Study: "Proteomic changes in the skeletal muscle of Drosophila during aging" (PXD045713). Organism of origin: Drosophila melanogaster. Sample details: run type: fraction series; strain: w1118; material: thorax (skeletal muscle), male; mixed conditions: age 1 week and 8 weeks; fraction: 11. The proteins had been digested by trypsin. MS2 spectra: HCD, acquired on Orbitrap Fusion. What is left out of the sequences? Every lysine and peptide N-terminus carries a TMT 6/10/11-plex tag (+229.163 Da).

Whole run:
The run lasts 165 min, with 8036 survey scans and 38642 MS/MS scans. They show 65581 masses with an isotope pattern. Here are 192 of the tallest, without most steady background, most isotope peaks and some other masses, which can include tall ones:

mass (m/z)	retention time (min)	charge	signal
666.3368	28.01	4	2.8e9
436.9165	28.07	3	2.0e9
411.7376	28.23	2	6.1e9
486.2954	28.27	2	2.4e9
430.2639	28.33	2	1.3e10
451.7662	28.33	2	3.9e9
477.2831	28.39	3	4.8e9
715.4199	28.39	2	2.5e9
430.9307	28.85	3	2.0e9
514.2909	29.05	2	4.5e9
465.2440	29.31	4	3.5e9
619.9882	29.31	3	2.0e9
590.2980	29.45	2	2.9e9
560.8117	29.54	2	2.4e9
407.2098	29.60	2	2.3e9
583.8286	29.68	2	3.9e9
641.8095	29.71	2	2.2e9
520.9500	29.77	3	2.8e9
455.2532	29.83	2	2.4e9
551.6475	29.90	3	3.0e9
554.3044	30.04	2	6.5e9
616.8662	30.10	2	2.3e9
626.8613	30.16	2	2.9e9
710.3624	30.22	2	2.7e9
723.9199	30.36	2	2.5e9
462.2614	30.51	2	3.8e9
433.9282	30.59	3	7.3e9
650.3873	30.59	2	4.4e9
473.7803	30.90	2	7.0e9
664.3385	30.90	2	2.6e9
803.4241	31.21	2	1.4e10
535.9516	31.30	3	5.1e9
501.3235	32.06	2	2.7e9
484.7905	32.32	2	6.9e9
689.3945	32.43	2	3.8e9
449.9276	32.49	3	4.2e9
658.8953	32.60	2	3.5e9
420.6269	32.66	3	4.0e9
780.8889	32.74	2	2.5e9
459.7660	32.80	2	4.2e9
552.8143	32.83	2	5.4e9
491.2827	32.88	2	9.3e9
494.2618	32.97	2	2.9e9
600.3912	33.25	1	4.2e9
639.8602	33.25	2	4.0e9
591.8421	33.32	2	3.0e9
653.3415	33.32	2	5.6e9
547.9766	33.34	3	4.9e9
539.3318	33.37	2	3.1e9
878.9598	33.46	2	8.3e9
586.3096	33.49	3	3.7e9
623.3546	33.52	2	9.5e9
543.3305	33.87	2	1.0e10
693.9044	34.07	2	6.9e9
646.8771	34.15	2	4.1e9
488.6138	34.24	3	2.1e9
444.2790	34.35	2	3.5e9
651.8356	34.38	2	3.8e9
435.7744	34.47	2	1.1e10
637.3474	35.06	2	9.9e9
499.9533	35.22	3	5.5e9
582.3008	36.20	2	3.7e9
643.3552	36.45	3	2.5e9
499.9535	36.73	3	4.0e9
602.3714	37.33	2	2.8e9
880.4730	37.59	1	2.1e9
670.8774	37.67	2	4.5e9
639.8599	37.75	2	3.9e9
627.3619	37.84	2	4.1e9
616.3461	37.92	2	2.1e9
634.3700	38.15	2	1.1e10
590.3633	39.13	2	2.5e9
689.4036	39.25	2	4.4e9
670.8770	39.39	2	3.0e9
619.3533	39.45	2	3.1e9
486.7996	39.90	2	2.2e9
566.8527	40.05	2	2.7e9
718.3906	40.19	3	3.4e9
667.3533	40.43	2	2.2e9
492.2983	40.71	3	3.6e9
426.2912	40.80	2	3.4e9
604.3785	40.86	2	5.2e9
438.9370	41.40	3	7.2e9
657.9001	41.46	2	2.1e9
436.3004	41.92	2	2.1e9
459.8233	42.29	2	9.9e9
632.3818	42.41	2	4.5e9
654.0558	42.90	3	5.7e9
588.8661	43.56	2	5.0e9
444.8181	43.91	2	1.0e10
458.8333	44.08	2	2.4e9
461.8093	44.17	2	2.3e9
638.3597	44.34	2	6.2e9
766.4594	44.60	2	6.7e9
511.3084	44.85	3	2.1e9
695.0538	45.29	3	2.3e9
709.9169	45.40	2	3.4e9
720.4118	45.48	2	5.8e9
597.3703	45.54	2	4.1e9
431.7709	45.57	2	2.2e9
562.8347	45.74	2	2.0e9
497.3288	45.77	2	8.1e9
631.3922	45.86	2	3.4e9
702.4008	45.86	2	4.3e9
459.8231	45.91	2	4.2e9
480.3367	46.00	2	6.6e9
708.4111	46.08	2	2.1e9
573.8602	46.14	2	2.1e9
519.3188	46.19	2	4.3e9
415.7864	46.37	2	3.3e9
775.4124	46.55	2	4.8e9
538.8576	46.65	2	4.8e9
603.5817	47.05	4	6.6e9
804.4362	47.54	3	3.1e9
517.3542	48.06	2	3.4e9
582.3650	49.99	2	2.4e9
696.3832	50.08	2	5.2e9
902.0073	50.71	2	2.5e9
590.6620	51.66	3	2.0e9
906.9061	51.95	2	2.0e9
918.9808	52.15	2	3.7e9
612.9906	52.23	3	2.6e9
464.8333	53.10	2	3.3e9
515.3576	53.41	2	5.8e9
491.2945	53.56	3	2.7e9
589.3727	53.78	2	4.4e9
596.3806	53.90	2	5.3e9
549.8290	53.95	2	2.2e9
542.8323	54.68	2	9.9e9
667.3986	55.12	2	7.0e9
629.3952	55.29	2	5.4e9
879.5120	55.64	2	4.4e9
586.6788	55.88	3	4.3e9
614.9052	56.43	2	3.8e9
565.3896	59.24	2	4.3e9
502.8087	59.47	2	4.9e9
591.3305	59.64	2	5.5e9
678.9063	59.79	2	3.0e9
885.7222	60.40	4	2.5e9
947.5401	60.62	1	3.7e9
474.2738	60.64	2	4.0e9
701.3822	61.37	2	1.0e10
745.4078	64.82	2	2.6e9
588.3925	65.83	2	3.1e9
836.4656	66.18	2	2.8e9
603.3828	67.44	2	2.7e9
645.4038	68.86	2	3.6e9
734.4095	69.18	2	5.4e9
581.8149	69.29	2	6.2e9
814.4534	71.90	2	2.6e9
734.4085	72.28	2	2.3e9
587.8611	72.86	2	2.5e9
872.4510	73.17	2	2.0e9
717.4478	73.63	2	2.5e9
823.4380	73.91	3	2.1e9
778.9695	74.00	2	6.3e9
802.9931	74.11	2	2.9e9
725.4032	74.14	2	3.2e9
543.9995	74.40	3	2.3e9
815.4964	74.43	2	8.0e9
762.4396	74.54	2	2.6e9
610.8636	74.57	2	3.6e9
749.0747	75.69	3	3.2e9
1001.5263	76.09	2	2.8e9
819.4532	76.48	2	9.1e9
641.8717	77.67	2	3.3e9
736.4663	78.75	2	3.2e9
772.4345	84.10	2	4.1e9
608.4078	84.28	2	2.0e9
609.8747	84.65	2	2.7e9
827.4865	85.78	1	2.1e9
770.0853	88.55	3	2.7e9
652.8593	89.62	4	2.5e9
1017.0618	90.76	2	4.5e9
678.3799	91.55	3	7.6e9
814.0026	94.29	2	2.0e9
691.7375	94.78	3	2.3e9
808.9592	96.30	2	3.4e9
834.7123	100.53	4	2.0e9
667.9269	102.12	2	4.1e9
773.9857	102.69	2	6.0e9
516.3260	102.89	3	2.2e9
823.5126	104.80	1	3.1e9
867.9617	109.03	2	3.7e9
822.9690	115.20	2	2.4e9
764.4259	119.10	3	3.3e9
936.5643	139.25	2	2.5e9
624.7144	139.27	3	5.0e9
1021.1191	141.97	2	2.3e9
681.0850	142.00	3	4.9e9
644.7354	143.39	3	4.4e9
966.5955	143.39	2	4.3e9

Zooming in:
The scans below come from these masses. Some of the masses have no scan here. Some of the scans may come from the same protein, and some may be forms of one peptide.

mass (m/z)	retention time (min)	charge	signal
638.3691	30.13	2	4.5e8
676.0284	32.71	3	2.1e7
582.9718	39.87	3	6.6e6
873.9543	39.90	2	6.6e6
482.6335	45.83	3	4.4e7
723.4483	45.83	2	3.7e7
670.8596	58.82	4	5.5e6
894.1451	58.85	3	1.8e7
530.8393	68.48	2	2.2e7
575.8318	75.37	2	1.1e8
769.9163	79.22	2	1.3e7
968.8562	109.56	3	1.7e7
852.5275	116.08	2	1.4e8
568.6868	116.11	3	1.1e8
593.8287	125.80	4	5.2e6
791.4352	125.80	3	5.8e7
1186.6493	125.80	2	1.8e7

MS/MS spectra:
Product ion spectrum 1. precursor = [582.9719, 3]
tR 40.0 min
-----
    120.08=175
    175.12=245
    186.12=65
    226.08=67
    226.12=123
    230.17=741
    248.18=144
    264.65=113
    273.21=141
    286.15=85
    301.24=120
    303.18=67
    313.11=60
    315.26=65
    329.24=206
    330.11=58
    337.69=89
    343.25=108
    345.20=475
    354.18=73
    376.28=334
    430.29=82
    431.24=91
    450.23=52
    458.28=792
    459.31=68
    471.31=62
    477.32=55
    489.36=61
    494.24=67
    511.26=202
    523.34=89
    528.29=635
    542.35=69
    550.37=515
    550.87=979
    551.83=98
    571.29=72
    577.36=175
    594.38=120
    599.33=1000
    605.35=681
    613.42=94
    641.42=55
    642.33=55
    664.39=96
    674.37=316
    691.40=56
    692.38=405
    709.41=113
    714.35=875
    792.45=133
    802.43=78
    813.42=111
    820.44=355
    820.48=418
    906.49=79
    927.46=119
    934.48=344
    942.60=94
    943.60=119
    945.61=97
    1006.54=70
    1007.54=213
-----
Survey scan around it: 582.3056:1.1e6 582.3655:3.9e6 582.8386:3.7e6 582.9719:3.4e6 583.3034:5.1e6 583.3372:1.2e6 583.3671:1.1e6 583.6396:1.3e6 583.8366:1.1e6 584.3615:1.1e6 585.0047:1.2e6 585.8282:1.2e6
ID: VEFSQNVDAPQQR (confidence 0.99)
Source protein: Diamond (dind, E2QCZ3)
Explained peaks: F immonium (120.08) | y1 (175.12) | PQ internal (226.12) | whole tag (230.17) | y4^2 (264.65) | y2-NH3 (286.15) | a1 (301.24) | y2 (303.18) | b1 (329.24) | PQQ internal (354.18) | a2 (430.29) | y3 (431.24) | b2 (458.28) | y4-NH3 (511.26) | y4 (528.29) | a3 (577.36) | y5 (599.33) | b3 (605.35) | a4 (664.39) | b4-H2O (674.37) | b4 (692.38) | y6 (714.35) | a5 (792.45) | b5-H2O (802.43) | y7 (813.42) | b5 (820.44) | a6 (906.49) | y8 (927.46) | b6 (934.48)

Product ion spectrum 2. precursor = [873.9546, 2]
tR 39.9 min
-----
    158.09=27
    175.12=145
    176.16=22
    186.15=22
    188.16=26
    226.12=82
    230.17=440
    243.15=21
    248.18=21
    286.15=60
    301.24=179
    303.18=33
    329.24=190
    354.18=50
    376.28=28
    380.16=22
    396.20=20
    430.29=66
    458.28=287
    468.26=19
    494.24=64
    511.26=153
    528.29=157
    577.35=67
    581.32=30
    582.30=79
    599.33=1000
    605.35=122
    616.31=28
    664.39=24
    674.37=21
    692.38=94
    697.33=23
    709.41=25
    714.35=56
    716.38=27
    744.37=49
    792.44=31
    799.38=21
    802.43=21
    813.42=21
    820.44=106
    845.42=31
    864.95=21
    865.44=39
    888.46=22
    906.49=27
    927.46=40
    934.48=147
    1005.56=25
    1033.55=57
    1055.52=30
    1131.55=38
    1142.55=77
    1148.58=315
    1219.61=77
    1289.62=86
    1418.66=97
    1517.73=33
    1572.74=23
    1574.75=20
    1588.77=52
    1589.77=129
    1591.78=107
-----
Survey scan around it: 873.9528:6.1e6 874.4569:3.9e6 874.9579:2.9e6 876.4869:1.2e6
The same neutral mass as scan 1, at another charge and at about the same time. The peaks in common include scan 1's b6, y1, y2, y4, y5, y6, y7 and y8.
ID: VEFSQNVDAPQQR (confidence 0.99)
Source protein: Diamond (dind, E2QCZ3)
Explained peaks: y1-NH3 (158.09) | y1 (175.12) | PQ internal (226.12) | whole tag (230.17) | y2-NH3 (286.15) | a1 (301.24) | y2 (303.18) | b1 (329.24) | PQQ internal (354.18) | a2 (430.29) | b2 (458.28) | y4-NH3 (511.26) | y4 (528.29) | a3 (577.35) | y5-NH3 (582.30) | y5 (599.33) | b3 (605.35) | a4 (664.39) | b4-H2O (674.37) | b4 (692.38) | y6-NH3 (697.33) | y6 (714.35) | a5 (792.44) | b5-H2O (802.43) | y7 (813.42) | b5 (820.44) | prec-H2O^2 (864.95) | prec-NH3^2 (865.44) | a6 (906.49) | y8 (927.46) | b6 (934.48) | a7 (1005.56) | b7 (1033.55) | y9 (1055.52) | b8-NH3 (1131.55) | y10 (1142.55) | b8 (1148.58) | b9 (1219.61) | y11 (1289.62) | y12 (1418.66)

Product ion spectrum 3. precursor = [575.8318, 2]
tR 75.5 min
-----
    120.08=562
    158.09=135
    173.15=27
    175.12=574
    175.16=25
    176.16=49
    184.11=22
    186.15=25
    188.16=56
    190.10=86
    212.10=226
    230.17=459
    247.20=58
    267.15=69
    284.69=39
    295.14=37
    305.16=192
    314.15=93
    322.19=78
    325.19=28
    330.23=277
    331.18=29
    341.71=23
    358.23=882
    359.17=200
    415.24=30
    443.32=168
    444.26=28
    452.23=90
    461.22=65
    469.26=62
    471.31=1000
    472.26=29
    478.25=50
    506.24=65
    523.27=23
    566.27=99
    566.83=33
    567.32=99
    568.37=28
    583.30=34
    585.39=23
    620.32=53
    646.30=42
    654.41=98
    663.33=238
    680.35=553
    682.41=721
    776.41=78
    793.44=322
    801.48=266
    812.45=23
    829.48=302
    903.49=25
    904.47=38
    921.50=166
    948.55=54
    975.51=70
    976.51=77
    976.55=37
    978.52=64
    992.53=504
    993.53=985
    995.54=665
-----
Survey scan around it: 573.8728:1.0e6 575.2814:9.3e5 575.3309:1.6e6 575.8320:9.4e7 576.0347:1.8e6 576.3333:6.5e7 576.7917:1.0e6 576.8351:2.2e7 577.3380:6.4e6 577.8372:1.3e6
ID: QLPNFFR (confidence 0.99)
Source protein: Black, isoform A (Adc, Q24062)
Explained peaks: F immonium (120.08) | y1-NH3 (158.09) | y1 (175.12) | PN-CO internal (184.11) | PN internal (212.10) | whole tag (230.17) | FF-CO internal (267.15) | FF internal (295.14) | y2-NH3 (305.16) | y2 (322.19) | LPN internal (325.19) | a1 (330.23) | b1 (358.23) | PNF internal (359.17) | a2 (443.32) | y3-NH3 (452.23) | y3 (469.26) | b2 (471.31) | LPNF internal (472.26) | PNFF internal (506.24) | y4-NH3 (566.27) | prec-H2O^2 (566.83) | prec-NH3^2 (567.32) | b3 (568.37) | y4 (583.30) | a4 (654.41) | y5-NH3 (663.33) | y5 (680.35) | b4 (682.41) | y6-NH3 (776.41) | y6 (793.44) | a5 (801.48) | b5-NH3 (812.45) | b5 (829.48) | a6 (948.55) | b6 (976.55)

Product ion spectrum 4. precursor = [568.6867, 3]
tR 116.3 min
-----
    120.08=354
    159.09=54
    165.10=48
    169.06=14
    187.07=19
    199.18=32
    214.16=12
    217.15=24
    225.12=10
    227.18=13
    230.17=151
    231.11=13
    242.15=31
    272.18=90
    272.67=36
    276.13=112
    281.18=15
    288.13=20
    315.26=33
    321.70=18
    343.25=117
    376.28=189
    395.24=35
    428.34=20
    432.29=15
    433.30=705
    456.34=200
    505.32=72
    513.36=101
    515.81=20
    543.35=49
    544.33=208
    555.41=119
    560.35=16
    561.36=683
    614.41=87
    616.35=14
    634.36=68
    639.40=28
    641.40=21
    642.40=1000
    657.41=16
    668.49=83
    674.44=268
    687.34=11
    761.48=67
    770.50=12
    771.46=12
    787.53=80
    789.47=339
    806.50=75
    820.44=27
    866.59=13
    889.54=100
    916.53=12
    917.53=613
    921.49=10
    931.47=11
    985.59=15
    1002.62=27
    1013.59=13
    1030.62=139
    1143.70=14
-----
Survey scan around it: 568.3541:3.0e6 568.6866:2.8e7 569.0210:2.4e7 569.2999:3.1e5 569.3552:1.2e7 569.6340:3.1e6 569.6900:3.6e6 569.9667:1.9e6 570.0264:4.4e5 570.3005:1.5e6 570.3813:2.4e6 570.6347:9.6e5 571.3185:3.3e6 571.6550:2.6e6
ID: LIGEFQLLQGK (confidence 0.99)
Source protein: Isovaleryl-CoA dehydrogenase, mitochondrial (Ivd, Q9VSL9)
Explained peaks: F immonium (120.08) | GE-H2O internal (169.06) | GE internal (187.07) | LL-CO internal (199.18) | QL-CO internal (214.16) | y2^2 (217.15) | LL internal (227.18) | whole tag (230.17) | QL internal (242.15) | y3-NH3^2 (272.67) | FQ internal (276.13) | y3^2 (281.18) | a1 (315.26) | b1 (343.25) | y1 (376.28) | a2 (428.34) | y2 (433.30) | b2 (456.34) | b3 (513.36) | y3-H2O (543.35) | y3-NH3 (544.33) | y3 (561.36) | a4 (614.41) | y9-NH3^2 (616.35) | b4 (642.40) | y4-NH3 (657.41) | y4 (674.44) | a5 (761.48) | y5-NH3 (770.50) | b5-H2O (771.46) | y5 (787.53) | b5 (789.47) | a6 (889.54) | b6 (917.53) | a7 (1002.62) | b7-NH3 (1013.59) | b7 (1030.62) | b8 (1143.70)

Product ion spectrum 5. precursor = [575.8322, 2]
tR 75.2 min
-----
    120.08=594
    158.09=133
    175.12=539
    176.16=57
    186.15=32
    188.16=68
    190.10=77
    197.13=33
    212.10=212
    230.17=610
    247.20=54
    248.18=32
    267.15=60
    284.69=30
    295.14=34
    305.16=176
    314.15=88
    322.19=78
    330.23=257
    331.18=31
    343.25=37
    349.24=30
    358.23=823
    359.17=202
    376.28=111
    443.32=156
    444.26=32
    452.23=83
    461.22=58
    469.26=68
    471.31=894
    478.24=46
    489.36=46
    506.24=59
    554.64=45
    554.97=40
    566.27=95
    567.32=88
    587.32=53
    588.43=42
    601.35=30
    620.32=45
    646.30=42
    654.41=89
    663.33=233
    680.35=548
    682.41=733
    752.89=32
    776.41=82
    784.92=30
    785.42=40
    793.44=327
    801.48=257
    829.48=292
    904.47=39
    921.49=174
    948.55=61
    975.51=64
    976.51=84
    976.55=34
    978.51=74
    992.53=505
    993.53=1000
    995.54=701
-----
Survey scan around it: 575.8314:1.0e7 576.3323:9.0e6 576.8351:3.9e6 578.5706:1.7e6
Same precursor as scan 3 and at about the same time. Recurring here: that scan's b4, b5, b6, y1, y2, y3, y5 and y6.
ID: QLPNFFR (confidence 0.99)
Source protein: Black, isoform A (Adc, Q24062)
Explained peaks: F immonium (120.08) | y1-NH3 (158.09) | y1 (175.12) | PN internal (212.10) | whole tag (230.17) | FF-CO internal (267.15) | FF internal (295.14) | y2-NH3 (305.16) | y2 (322.19) | a1 (330.23) | b1 (358.23) | PNF internal (359.17) | a2 (443.32) | y3-NH3 (452.23) | y3 (469.26) | b2 (471.31) | PNFF internal (506.24) | y4-NH3 (566.27) | prec-NH3^2 (567.32) | a4 (654.41) | y5-NH3 (663.33) | y5 (680.35) | b4 (682.41) | y6-NH3 (776.41) | y6 (793.44) | a5 (801.48) | b5 (829.48) | a6 (948.55) | b6 (976.55)

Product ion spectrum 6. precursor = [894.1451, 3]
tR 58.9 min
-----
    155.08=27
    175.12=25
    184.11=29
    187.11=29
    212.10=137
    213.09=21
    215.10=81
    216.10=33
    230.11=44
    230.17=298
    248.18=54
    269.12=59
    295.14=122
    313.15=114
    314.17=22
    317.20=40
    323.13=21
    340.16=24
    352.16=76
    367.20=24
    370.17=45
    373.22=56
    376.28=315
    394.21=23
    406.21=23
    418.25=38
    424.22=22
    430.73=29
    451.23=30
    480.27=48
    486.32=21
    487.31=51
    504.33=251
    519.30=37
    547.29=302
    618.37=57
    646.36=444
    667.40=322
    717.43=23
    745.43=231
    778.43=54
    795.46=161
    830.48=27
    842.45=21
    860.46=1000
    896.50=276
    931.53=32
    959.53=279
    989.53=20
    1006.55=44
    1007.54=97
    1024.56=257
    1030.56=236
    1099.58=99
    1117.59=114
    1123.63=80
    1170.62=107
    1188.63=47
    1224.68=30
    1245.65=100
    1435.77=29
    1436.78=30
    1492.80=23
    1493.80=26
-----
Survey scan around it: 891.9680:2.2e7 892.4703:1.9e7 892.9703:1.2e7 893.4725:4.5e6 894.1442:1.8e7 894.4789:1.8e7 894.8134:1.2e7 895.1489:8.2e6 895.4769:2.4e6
ID: STEVVDVASAGPNTVQTQYQK (confidence 0.99)
Source protein: Dystrophin, isoforms A/C/F/G/H (Dys, Q9VDW6)
Explained peaks: GP internal (155.08) | PN-CO internal (184.11) | VD-CO internal (187.11) | PN internal (212.10) | VD internal (215.10) | NT internal (216.10) | QT internal (230.11) | whole tag (230.17) | GPN internal (269.12) | PNT-H2O internal (295.14) | PNT internal (313.15) | VVD internal (314.17) | b1 (317.20) | AGPN internal (340.16) | GPNT internal (370.17) | y1 (376.28) | b2 (418.25) | y2-H2O (486.32) | y2-NH3 (487.31) | y2 (504.33) | a3 (519.30) | b3 (547.29) | a4 (618.37) | b4 (646.36) | y3 (667.40) | a5 (717.43) | b5 (745.43) | y4-NH3 (778.43) | y4 (795.46) | b6-H2O (842.45) | b6 (860.46) | y5 (896.50) | a7 (931.53) | b7 (959.53) | y6-H2O (1006.55) | y6-NH3 (1007.54) | y6 (1024.56) | b8 (1030.56) | b9-H2O (1099.58) | b9 (1117.59) | y7 (1123.63) | b10-H2O (1170.62) | b10 (1188.63) | y8 (1224.68) | b11 (1245.65) | y10 (1435.77) | y10 M+1 (1436.78) | y11 (1492.80) | y11 M+1 (1493.80)

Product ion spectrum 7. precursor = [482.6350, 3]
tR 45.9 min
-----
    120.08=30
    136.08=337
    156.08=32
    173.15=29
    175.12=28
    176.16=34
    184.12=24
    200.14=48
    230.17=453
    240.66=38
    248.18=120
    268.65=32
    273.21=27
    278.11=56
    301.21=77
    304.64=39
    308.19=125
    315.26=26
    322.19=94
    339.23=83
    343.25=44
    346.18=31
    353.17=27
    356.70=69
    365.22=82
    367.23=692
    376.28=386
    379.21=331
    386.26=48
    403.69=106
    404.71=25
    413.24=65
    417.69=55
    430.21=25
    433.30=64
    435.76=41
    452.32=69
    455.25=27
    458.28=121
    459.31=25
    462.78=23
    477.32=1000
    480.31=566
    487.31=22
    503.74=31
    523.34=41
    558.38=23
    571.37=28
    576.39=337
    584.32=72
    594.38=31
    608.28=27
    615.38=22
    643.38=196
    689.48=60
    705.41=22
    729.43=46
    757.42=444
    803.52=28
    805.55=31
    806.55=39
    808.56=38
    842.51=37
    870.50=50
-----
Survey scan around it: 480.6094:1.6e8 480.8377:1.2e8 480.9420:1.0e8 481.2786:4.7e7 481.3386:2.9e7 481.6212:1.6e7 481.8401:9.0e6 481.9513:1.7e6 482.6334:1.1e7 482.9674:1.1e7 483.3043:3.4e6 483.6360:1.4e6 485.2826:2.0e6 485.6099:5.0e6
ID: HIYNLVTK (confidence 0.99)
Source protein: GH17661p (Targ2, Q961L8)
Explained peaks: Y immonium (136.08) | b1^2 (184.12) | whole tag (230.17) | b2^2 (240.66) | YN internal (278.11) | b3^2 (322.19) | a1 (339.23) | b1 (367.23) | y1 (376.28) | b4^2 (379.21) | b5^2 (435.76) | a2 (452.32) | y2-H2O (459.31) | y2 (477.32) | b2 (480.31) | y3-H2O (558.38) | y3 (576.39) | a3 (615.38) | b3 (643.38) | y4 (689.48) | a4 (729.43) | b4 (757.42) | y5 (803.52) | a5 (842.51) | b5 (870.50)

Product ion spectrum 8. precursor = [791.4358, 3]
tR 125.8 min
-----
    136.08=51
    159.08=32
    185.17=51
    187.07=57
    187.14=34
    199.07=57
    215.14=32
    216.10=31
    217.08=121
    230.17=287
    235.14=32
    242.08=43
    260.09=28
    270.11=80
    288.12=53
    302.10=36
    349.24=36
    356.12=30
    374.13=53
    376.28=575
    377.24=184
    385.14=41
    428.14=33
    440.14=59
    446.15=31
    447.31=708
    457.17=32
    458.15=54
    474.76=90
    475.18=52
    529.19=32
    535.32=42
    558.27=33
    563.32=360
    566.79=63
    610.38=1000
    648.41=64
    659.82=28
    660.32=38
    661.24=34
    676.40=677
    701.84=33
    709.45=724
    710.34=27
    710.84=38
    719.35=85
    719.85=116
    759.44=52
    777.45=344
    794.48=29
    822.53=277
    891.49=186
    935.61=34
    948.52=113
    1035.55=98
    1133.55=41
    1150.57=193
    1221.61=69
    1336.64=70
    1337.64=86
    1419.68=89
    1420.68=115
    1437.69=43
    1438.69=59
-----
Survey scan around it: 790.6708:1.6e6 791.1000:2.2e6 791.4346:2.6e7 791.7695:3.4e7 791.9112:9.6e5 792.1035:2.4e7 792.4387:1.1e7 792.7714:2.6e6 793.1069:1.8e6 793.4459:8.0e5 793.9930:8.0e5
ID: FWITNGSDADTLIVYAK (confidence 0.99)
Source protein: Isovaleryl-CoA dehydrogenase, mitochondrial (Ivd, Q9VSL9)
Explained peaks: Y immonium (136.08) | DA-CO internal (159.08) | DA internal (187.07) | IT-CO internal (187.14) | DT-H2O internal (199.07) | IT internal (215.14) | TN internal (216.10) | DT internal (217.08) | whole tag (230.17) | GSD-H2O internal (242.08) | GSD internal (260.09) | ADT-H2O internal (270.11) | ADT internal (288.12) | DAD internal (302.10) | a1 (349.24) | NGSD internal (374.13) | y1 (376.28) | b1 (377.24) | y2 (447.31) | a2 (535.32) | b2 (563.32) | y3 (610.38) | a3 (648.41) | b3 (676.40) | y4 (709.45) | b4-H2O (759.44) | b4 (777.45) | y5 (822.53) | b5 (891.49) | y6 (935.61) | b6 (948.52) | b7 (1035.55) | b8-NH3 (1133.55) | b8 (1150.57) | b9 (1221.61) | b10 (1336.64) | b10 M+1 (1337.64) | b11-H2O (1419.68) | b11-H2O M+1 (1420.68) | b11 (1437.69) | b11 M+1 (1438.69)

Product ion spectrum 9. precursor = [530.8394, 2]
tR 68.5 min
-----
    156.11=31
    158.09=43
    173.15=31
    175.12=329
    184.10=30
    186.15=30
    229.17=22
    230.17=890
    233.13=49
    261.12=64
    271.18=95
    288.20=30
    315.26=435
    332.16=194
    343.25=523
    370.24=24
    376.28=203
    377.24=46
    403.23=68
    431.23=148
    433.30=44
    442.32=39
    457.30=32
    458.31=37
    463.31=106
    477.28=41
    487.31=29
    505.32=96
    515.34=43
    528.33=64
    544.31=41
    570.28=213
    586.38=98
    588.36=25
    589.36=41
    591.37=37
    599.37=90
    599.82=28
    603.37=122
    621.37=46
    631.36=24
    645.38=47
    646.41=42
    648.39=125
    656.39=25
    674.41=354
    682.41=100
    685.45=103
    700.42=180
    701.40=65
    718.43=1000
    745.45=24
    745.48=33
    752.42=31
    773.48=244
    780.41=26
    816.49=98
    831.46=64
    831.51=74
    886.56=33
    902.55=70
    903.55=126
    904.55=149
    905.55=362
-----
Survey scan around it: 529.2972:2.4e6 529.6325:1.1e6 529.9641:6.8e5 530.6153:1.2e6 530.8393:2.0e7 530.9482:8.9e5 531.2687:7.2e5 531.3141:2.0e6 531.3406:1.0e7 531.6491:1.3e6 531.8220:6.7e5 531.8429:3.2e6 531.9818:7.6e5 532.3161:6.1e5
ID: IPYAVIR (confidence 0.99)
Source protein: Mitochondrial E3 ubiquitin protein ligase 1 (Mul1, Q9VZJ9)
Explained peaks: y1-NH3 (158.09) | y1 (175.12) | whole tag (230.17) | PY-CO internal (233.13) | PY internal (261.12) | y2-NH3 (271.18) | y2 (288.20) | a1 (315.26) | PYA internal (332.16) | b1 (343.25) | y3-NH3 (370.24) | PYAV internal (431.23) | y4 (458.31) | PYAVI internal (544.31) | b3 (603.37) | y5 (621.37) | a4 (646.41) | b4-H2O (656.39) | b4 (674.41) | y6-NH3 (701.40) | y6 (718.43) | a5 (745.48) | b5 (773.48) | b6 (886.56)

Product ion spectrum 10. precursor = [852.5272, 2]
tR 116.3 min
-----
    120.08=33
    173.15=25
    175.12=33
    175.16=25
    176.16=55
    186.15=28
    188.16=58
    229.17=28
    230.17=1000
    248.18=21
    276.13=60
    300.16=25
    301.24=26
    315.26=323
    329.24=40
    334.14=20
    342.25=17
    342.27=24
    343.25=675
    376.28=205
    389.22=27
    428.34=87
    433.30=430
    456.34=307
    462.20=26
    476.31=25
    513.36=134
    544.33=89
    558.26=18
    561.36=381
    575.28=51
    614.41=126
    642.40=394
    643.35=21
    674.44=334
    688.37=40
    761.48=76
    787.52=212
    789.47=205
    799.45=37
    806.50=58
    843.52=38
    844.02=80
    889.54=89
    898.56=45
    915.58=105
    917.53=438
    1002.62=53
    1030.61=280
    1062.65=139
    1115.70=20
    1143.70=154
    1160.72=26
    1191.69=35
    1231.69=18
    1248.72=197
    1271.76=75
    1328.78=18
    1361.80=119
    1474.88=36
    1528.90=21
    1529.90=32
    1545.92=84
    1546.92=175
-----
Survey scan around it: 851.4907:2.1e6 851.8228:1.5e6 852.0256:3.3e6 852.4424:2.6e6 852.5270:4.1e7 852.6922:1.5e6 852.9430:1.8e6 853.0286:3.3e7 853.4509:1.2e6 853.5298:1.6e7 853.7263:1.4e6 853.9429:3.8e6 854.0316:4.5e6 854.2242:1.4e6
The same neutral mass as scan 4, in a different charge state and at about the same time. The peaks in common include scan 4's b6, b7, b8, y1, y2, y3, y4 and y5.
ID: LIGEFQLLQGK (confidence 0.99)
Source protein: Isovaleryl-CoA dehydrogenase, mitochondrial (Ivd, Q9VSL9)
Explained peaks: F immonium (120.08) | whole tag (230.17) | FQ internal (276.13) | IGE internal (300.16) | a1 (315.26) | GEF internal (334.14) | b1 (343.25) | y1 (376.28) | FQL internal (389.22) | a2 (428.34) | y2 (433.30) | b2 (456.34) | GEFQ internal (462.20) | b3 (513.36) | y3-NH3 (544.33) | y3 (561.36) | a4 (614.41) | b4 (642.40) | y4 (674.44) | a5 (761.48) | y5 (787.52) | b5 (789.47) | prec-H2O^2 (843.52) | prec-NH3^2 (844.02) | a6 (889.54) | y6-NH3 (898.56) | y6 (915.58) | b6 (917.53) | a7 (1002.62) | b7 (1030.61) | y7 (1062.65) | a8 (1115.70) | b8 (1143.70) | y8 (1191.69) | y9-NH3 (1231.69) | y9 (1248.72) | b9 (1271.76) | b10 (1328.78) | y10 (1361.80)

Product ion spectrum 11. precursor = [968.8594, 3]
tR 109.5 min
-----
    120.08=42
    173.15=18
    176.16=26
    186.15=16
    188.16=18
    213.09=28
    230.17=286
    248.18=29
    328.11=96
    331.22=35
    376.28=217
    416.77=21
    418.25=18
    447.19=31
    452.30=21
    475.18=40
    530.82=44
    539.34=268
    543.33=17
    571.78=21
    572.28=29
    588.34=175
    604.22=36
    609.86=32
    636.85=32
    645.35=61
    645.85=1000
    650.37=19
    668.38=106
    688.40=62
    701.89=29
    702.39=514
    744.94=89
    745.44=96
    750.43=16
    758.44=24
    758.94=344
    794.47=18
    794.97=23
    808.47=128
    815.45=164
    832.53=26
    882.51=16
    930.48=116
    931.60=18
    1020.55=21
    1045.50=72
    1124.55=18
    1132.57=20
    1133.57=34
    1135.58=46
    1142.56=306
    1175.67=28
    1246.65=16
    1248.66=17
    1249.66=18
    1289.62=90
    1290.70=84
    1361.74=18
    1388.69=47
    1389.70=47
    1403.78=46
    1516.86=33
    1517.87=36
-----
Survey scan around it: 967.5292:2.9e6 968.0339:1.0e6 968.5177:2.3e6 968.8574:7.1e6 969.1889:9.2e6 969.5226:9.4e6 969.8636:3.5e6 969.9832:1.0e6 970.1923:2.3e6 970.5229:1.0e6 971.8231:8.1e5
ID: TSGKVEDDLIVFPDDFEYK (confidence 0.99)
Source protein: Proteasomal ubiquitin receptor ADRM1 homolog (Rpn13, Q7K2G1)
Explained peaks: F immonium (120.08) | PD internal (213.09) | whole tag (230.17) | PDD internal (328.11) | b1 (331.22) | y1 (376.28) | b4^2 (416.77) | b2 (418.25) | FPDD internal (475.18) | b6^2 (530.82) | y2 (539.34) | y7^2 (571.78) | y7^2 M+1 (572.28) | b7^2 (588.34) | PDDFE internal (604.22) | b8-H2O^2 (636.85) | b8^2 (645.85) | y3-H2O (650.37) | y3 (668.38) | b9^2 (702.39) | b10^2 (758.94) | b11^2 (808.47) | y4 (815.45) | b4 (832.53) | y5 (930.48) | b5 (931.60) | y6 (1045.50) | y7-H2O (1124.55) | y7 (1142.56) | b7 (1175.67) | y8 (1289.62) | b8 (1290.70) | y9 (1388.69) | y9 M+1 (1389.70) | b9 (1403.78) | b10 (1516.86) | b10 M+1 (1517.87)

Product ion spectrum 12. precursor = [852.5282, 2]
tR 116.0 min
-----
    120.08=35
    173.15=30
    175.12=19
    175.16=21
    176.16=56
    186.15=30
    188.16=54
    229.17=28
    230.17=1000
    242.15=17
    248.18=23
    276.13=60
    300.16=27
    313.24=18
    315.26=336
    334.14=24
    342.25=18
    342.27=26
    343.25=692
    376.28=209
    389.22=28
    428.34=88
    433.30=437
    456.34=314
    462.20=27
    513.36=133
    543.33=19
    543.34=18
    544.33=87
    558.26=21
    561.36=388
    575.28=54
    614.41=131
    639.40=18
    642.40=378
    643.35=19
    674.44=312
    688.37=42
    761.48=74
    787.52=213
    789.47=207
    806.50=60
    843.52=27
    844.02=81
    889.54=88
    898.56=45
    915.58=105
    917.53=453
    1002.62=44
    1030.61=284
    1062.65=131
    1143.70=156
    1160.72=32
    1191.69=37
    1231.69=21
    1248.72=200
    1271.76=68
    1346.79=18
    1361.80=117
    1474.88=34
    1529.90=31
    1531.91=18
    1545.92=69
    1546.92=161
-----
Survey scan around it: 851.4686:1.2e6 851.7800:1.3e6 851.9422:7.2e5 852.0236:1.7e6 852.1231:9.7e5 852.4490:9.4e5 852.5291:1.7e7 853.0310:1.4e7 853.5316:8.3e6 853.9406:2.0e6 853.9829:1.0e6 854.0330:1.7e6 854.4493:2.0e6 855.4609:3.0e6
The same precursor as scan 10 and at about the same time. Shared peaks include that scan's y3, y4, y5, y6, y7, y8, y9 and y10.
ID: LIGEFQLLQGK (confidence 0.99)
Source protein: Isovaleryl-CoA dehydrogenase, mitochondrial (Ivd, Q9VSL9)
Explained peaks: F immonium (120.08) | whole tag (230.17) | QL internal (242.15) | FQ internal (276.13) | IGE internal (300.16) | a1 (315.26) | GEF internal (334.14) | b1 (343.25) | y1 (376.28) | FQL internal (389.22) | a2 (428.34) | y2 (433.30) | b2 (456.34) | GEFQ internal (462.20) | b3 (513.36) | y3-H2O (543.34) | y3-NH3 (544.33) | y3 (561.36) | a4 (614.41) | b4 (642.40) | y4 (674.44) | a5 (761.48) | y5 (787.52) | b5 (789.47) | prec-H2O^2 (843.52) | prec-NH3^2 (844.02) | a6 (889.54) | y6-NH3 (898.56) | y6 (915.58) | b6 (917.53) | a7 (1002.62) | b7 (1030.61) | y7 (1062.65) | b8 (1143.70) | y8 (1191.69) | y9-NH3 (1231.69) | y9 (1248.72) | b9 (1271.76) | y10 (1361.80)

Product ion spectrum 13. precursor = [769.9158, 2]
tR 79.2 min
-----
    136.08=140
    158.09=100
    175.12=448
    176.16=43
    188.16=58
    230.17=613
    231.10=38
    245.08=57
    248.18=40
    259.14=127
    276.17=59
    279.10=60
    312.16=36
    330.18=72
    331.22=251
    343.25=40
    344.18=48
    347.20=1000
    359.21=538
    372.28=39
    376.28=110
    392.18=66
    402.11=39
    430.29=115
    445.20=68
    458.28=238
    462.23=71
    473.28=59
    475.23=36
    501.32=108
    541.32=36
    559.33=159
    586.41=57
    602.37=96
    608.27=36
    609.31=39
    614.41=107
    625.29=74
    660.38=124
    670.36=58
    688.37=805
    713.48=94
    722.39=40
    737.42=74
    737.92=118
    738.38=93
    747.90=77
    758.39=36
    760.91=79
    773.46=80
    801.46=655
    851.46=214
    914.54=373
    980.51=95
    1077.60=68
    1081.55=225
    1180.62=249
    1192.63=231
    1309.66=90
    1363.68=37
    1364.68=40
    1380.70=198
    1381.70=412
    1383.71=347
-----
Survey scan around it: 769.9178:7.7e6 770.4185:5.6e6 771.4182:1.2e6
ID: EVTEILYDATR (confidence 0.99)
Source protein: Diamond (dind, E2QCZ3)
Explained peaks: Y immonium (136.08) | y1-NH3 (158.09) | y1 (175.12) | whole tag (230.17) | TE internal (231.10) | y2-NH3 (259.14) | y2 (276.17) | YD internal (279.10) | y3-NH3 (330.18) | a1 (331.22) | TEI internal (344.18) | y3 (347.20) | b1 (359.21) | LYD internal (392.18) | a2 (430.29) | y4-NH3 (445.20) | b2 (458.28) | y4 (462.23) | b3-H2O (541.32) | b3 (559.33) | y5-NH3 (608.27) | y5 (625.29) | a4 (660.38) | b4-H2O (670.36) | b4 (688.37) | y6 (738.38) | prec-H2O^2 (760.91) | a5 (773.46) | b5 (801.46) | y7 (851.46) | b6 (914.54) | y8 (980.51) | b7 (1077.60) | y9 (1081.55) | y10 (1180.62) | b8 (1192.63)

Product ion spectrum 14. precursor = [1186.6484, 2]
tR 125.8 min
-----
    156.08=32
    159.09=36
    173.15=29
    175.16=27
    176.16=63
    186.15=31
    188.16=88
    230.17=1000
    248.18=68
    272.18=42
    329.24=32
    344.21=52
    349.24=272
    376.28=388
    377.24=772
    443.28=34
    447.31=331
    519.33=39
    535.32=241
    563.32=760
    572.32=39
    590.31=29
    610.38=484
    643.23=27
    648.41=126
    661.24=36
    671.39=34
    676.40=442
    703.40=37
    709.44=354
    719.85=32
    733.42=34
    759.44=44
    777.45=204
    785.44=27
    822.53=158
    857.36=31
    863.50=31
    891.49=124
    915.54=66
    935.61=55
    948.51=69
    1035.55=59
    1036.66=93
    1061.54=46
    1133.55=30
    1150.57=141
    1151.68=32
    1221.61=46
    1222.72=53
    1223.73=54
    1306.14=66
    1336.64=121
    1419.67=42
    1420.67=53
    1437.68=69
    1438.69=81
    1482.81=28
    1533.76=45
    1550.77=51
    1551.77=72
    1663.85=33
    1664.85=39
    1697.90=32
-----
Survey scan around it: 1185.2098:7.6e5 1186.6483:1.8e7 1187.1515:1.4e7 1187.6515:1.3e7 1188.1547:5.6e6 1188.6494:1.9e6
The same neutral mass as scan 8, in a different charge state and at about the same time. The peaks in common include that scan's b10, b11, y1, y2, y3, y4, y5 and y6.
ID: FWITNGSDADTLIVYAK (confidence 0.99)
Source protein: Isovaleryl-CoA dehydrogenase, mitochondrial (Ivd, Q9VSL9)
Explained peaks: W immonium (159.09) | whole tag (230.17) | a1 (349.24) | y1 (376.28) | b1 (377.24) | y2 (447.31) | a2 (535.32) | b2 (563.32) | y3 (610.38) | a3 (648.41) | b3 (676.40) | y4 (709.44) | b4-H2O (759.44) | b4 (777.45) | y5 (822.53) | a5 (863.50) | b5 (891.49) | y6 (935.61) | b6 (948.51) | b7 (1035.55) | y7 (1036.66) | b8-NH3 (1133.55) | b8 (1150.57) | y8 (1151.68) | b9 (1221.61) | y9 (1222.72) | y9 M+1 (1223.73) | b10 (1336.64) | b11-H2O (1419.67) | b11-H2O M+1 (1420.67) | b11 (1437.68) | b11 M+1 (1438.69) | b12 (1550.77) | b12 M+1 (1551.77) | b13 (1663.85) | b13 M+1 (1664.85)

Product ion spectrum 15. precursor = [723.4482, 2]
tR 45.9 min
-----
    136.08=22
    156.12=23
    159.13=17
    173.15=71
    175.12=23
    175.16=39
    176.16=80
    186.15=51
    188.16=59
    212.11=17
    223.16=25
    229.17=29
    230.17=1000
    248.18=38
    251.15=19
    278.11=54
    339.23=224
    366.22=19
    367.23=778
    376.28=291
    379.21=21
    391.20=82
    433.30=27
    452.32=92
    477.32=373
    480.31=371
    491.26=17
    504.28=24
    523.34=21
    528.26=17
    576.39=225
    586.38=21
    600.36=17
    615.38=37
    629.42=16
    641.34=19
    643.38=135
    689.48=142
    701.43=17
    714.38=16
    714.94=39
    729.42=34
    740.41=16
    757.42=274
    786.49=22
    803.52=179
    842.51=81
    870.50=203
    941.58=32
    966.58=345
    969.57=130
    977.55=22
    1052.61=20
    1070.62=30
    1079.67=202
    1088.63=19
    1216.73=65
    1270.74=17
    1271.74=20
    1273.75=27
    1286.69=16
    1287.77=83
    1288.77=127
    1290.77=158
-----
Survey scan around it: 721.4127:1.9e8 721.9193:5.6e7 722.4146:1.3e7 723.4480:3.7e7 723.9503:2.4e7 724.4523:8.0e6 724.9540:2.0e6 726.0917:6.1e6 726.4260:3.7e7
The same neutral mass as scan 7, in a different charge state and at about the same time. The peaks in common include that scan's b4, b4^2, b5, y1, y2, y3, y4 and y5.
ID: HIYNLVTK (confidence 0.99)
Source protein: GH17661p (Targ2, Q961L8)
Explained peaks: Y immonium (136.08) | whole tag (230.17) | YN internal (278.11) | a1 (339.23) | b1 (367.23) | y1 (376.28) | b4^2 (379.21) | IYN internal (391.20) | a2 (452.32) | y2 (477.32) | b2 (480.31) | IYNL internal (504.28) | y3 (576.39) | a3 (615.38) | b3 (643.38) | y4 (689.48) | prec-NH3^2 (714.94) | a4 (729.42) | b4 (757.42) | y5-NH3 (786.49) | y5 (803.52) | a5 (842.51) | b5 (870.50) | a6 (941.58) | y6 (966.58) | b6 (969.57) | b7-H2O (1052.61) | b7 (1070.62) | y7 (1079.67)

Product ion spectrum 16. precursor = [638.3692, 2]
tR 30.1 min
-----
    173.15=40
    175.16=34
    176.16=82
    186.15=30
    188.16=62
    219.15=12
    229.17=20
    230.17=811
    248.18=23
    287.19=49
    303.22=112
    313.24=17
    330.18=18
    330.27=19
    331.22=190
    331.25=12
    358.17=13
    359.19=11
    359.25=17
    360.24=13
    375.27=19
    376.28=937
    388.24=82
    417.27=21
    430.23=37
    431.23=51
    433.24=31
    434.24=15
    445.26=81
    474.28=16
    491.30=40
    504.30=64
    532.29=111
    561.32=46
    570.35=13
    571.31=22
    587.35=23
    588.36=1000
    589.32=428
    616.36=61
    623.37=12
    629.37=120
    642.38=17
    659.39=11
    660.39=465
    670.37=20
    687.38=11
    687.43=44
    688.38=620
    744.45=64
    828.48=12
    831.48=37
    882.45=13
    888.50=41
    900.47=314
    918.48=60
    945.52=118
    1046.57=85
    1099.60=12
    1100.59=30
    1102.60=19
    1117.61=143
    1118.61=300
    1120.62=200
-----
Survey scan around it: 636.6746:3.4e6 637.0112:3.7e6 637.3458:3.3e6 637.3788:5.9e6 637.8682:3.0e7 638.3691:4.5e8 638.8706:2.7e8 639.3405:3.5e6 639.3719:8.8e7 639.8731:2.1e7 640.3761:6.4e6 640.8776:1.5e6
ID: TGGSGVPDK (confidence 0.99)
Source protein: Isovaleryl-CoA dehydrogenase, mitochondrial (Ivd, Q9VSL9)
Explained peaks: whole tag (230.17) | a1 (303.22) | b1 (331.22) | y1-NH3 (359.25) | a2 (360.24) | y1 (376.28) | b2 (388.24) | a3 (417.27) | b3 (445.26) | y2-NH3 (474.28) | y2 (491.30) | a4 (504.30) | b4 (532.29) | a5 (561.32) | y3-H2O (570.35) | b5-H2O (571.31) | y3 (588.36) | b5 (589.32) | prec-H2O^2 (629.37) | a6 (660.39) | b6-H2O (670.37) | y4 (687.43) | b6 (688.38) | y5 (744.45) | y6 (831.48) | b8-H2O (882.45) | y7 (888.50) | b8 (900.47) | y8 (945.52)

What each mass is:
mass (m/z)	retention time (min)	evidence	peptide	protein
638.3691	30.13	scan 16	TGGSGVPDK	Ivd
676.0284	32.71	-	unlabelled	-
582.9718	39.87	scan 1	VEFSQNVDAPQQR	dind
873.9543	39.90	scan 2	VEFSQNVDAPQQR	dind
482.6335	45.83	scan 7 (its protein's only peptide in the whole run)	HIYNLVTK	Targ2 (rests on one peptide)
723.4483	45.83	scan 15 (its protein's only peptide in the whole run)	HIYNLVTK	Targ2 (rests on one peptide)
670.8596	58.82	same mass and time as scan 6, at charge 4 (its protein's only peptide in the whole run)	STEVVDVASAGPNTVQTQYQK	Dys (rests on one peptide)
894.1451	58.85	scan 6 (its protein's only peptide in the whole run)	STEVVDVASAGPNTVQTQYQK	Dys (rests on one peptide)
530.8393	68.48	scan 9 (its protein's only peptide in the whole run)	IPYAVIR	Mul1 (rests on one peptide)
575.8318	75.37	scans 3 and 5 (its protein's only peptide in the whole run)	QLPNFFR	Adc (rests on one peptide)
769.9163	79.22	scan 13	EVTEILYDATR	dind
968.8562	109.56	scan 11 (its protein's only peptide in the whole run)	TSGKVEDDLIVFPDDFEYK	Rpn13 (rests on one peptide)
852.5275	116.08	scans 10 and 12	LIGEFQLLQGK	Ivd
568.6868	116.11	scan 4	LIGEFQLLQGK	Ivd
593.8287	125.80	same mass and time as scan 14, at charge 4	FWITNGSDADTLIVYAK	Ivd
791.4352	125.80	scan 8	FWITNGSDADTLIVYAK	Ivd
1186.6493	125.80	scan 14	FWITNGSDADTLIVYAK	Ivd

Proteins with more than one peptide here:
- Scans 1, 2 and 13: 2 peptides of Diamond (dind, E2QCZ3). These scans cover residues 173-183 and 412-424 of its 592 residues.
- Scans 4, 8, 10, 12, 14 and 16: 3 peptides of Isovaleryl-CoA dehydrogenase, mitochondrial (Ivd, Q9VSL9). These scans cover residues 191-216 and 312-322 of its 420 residues.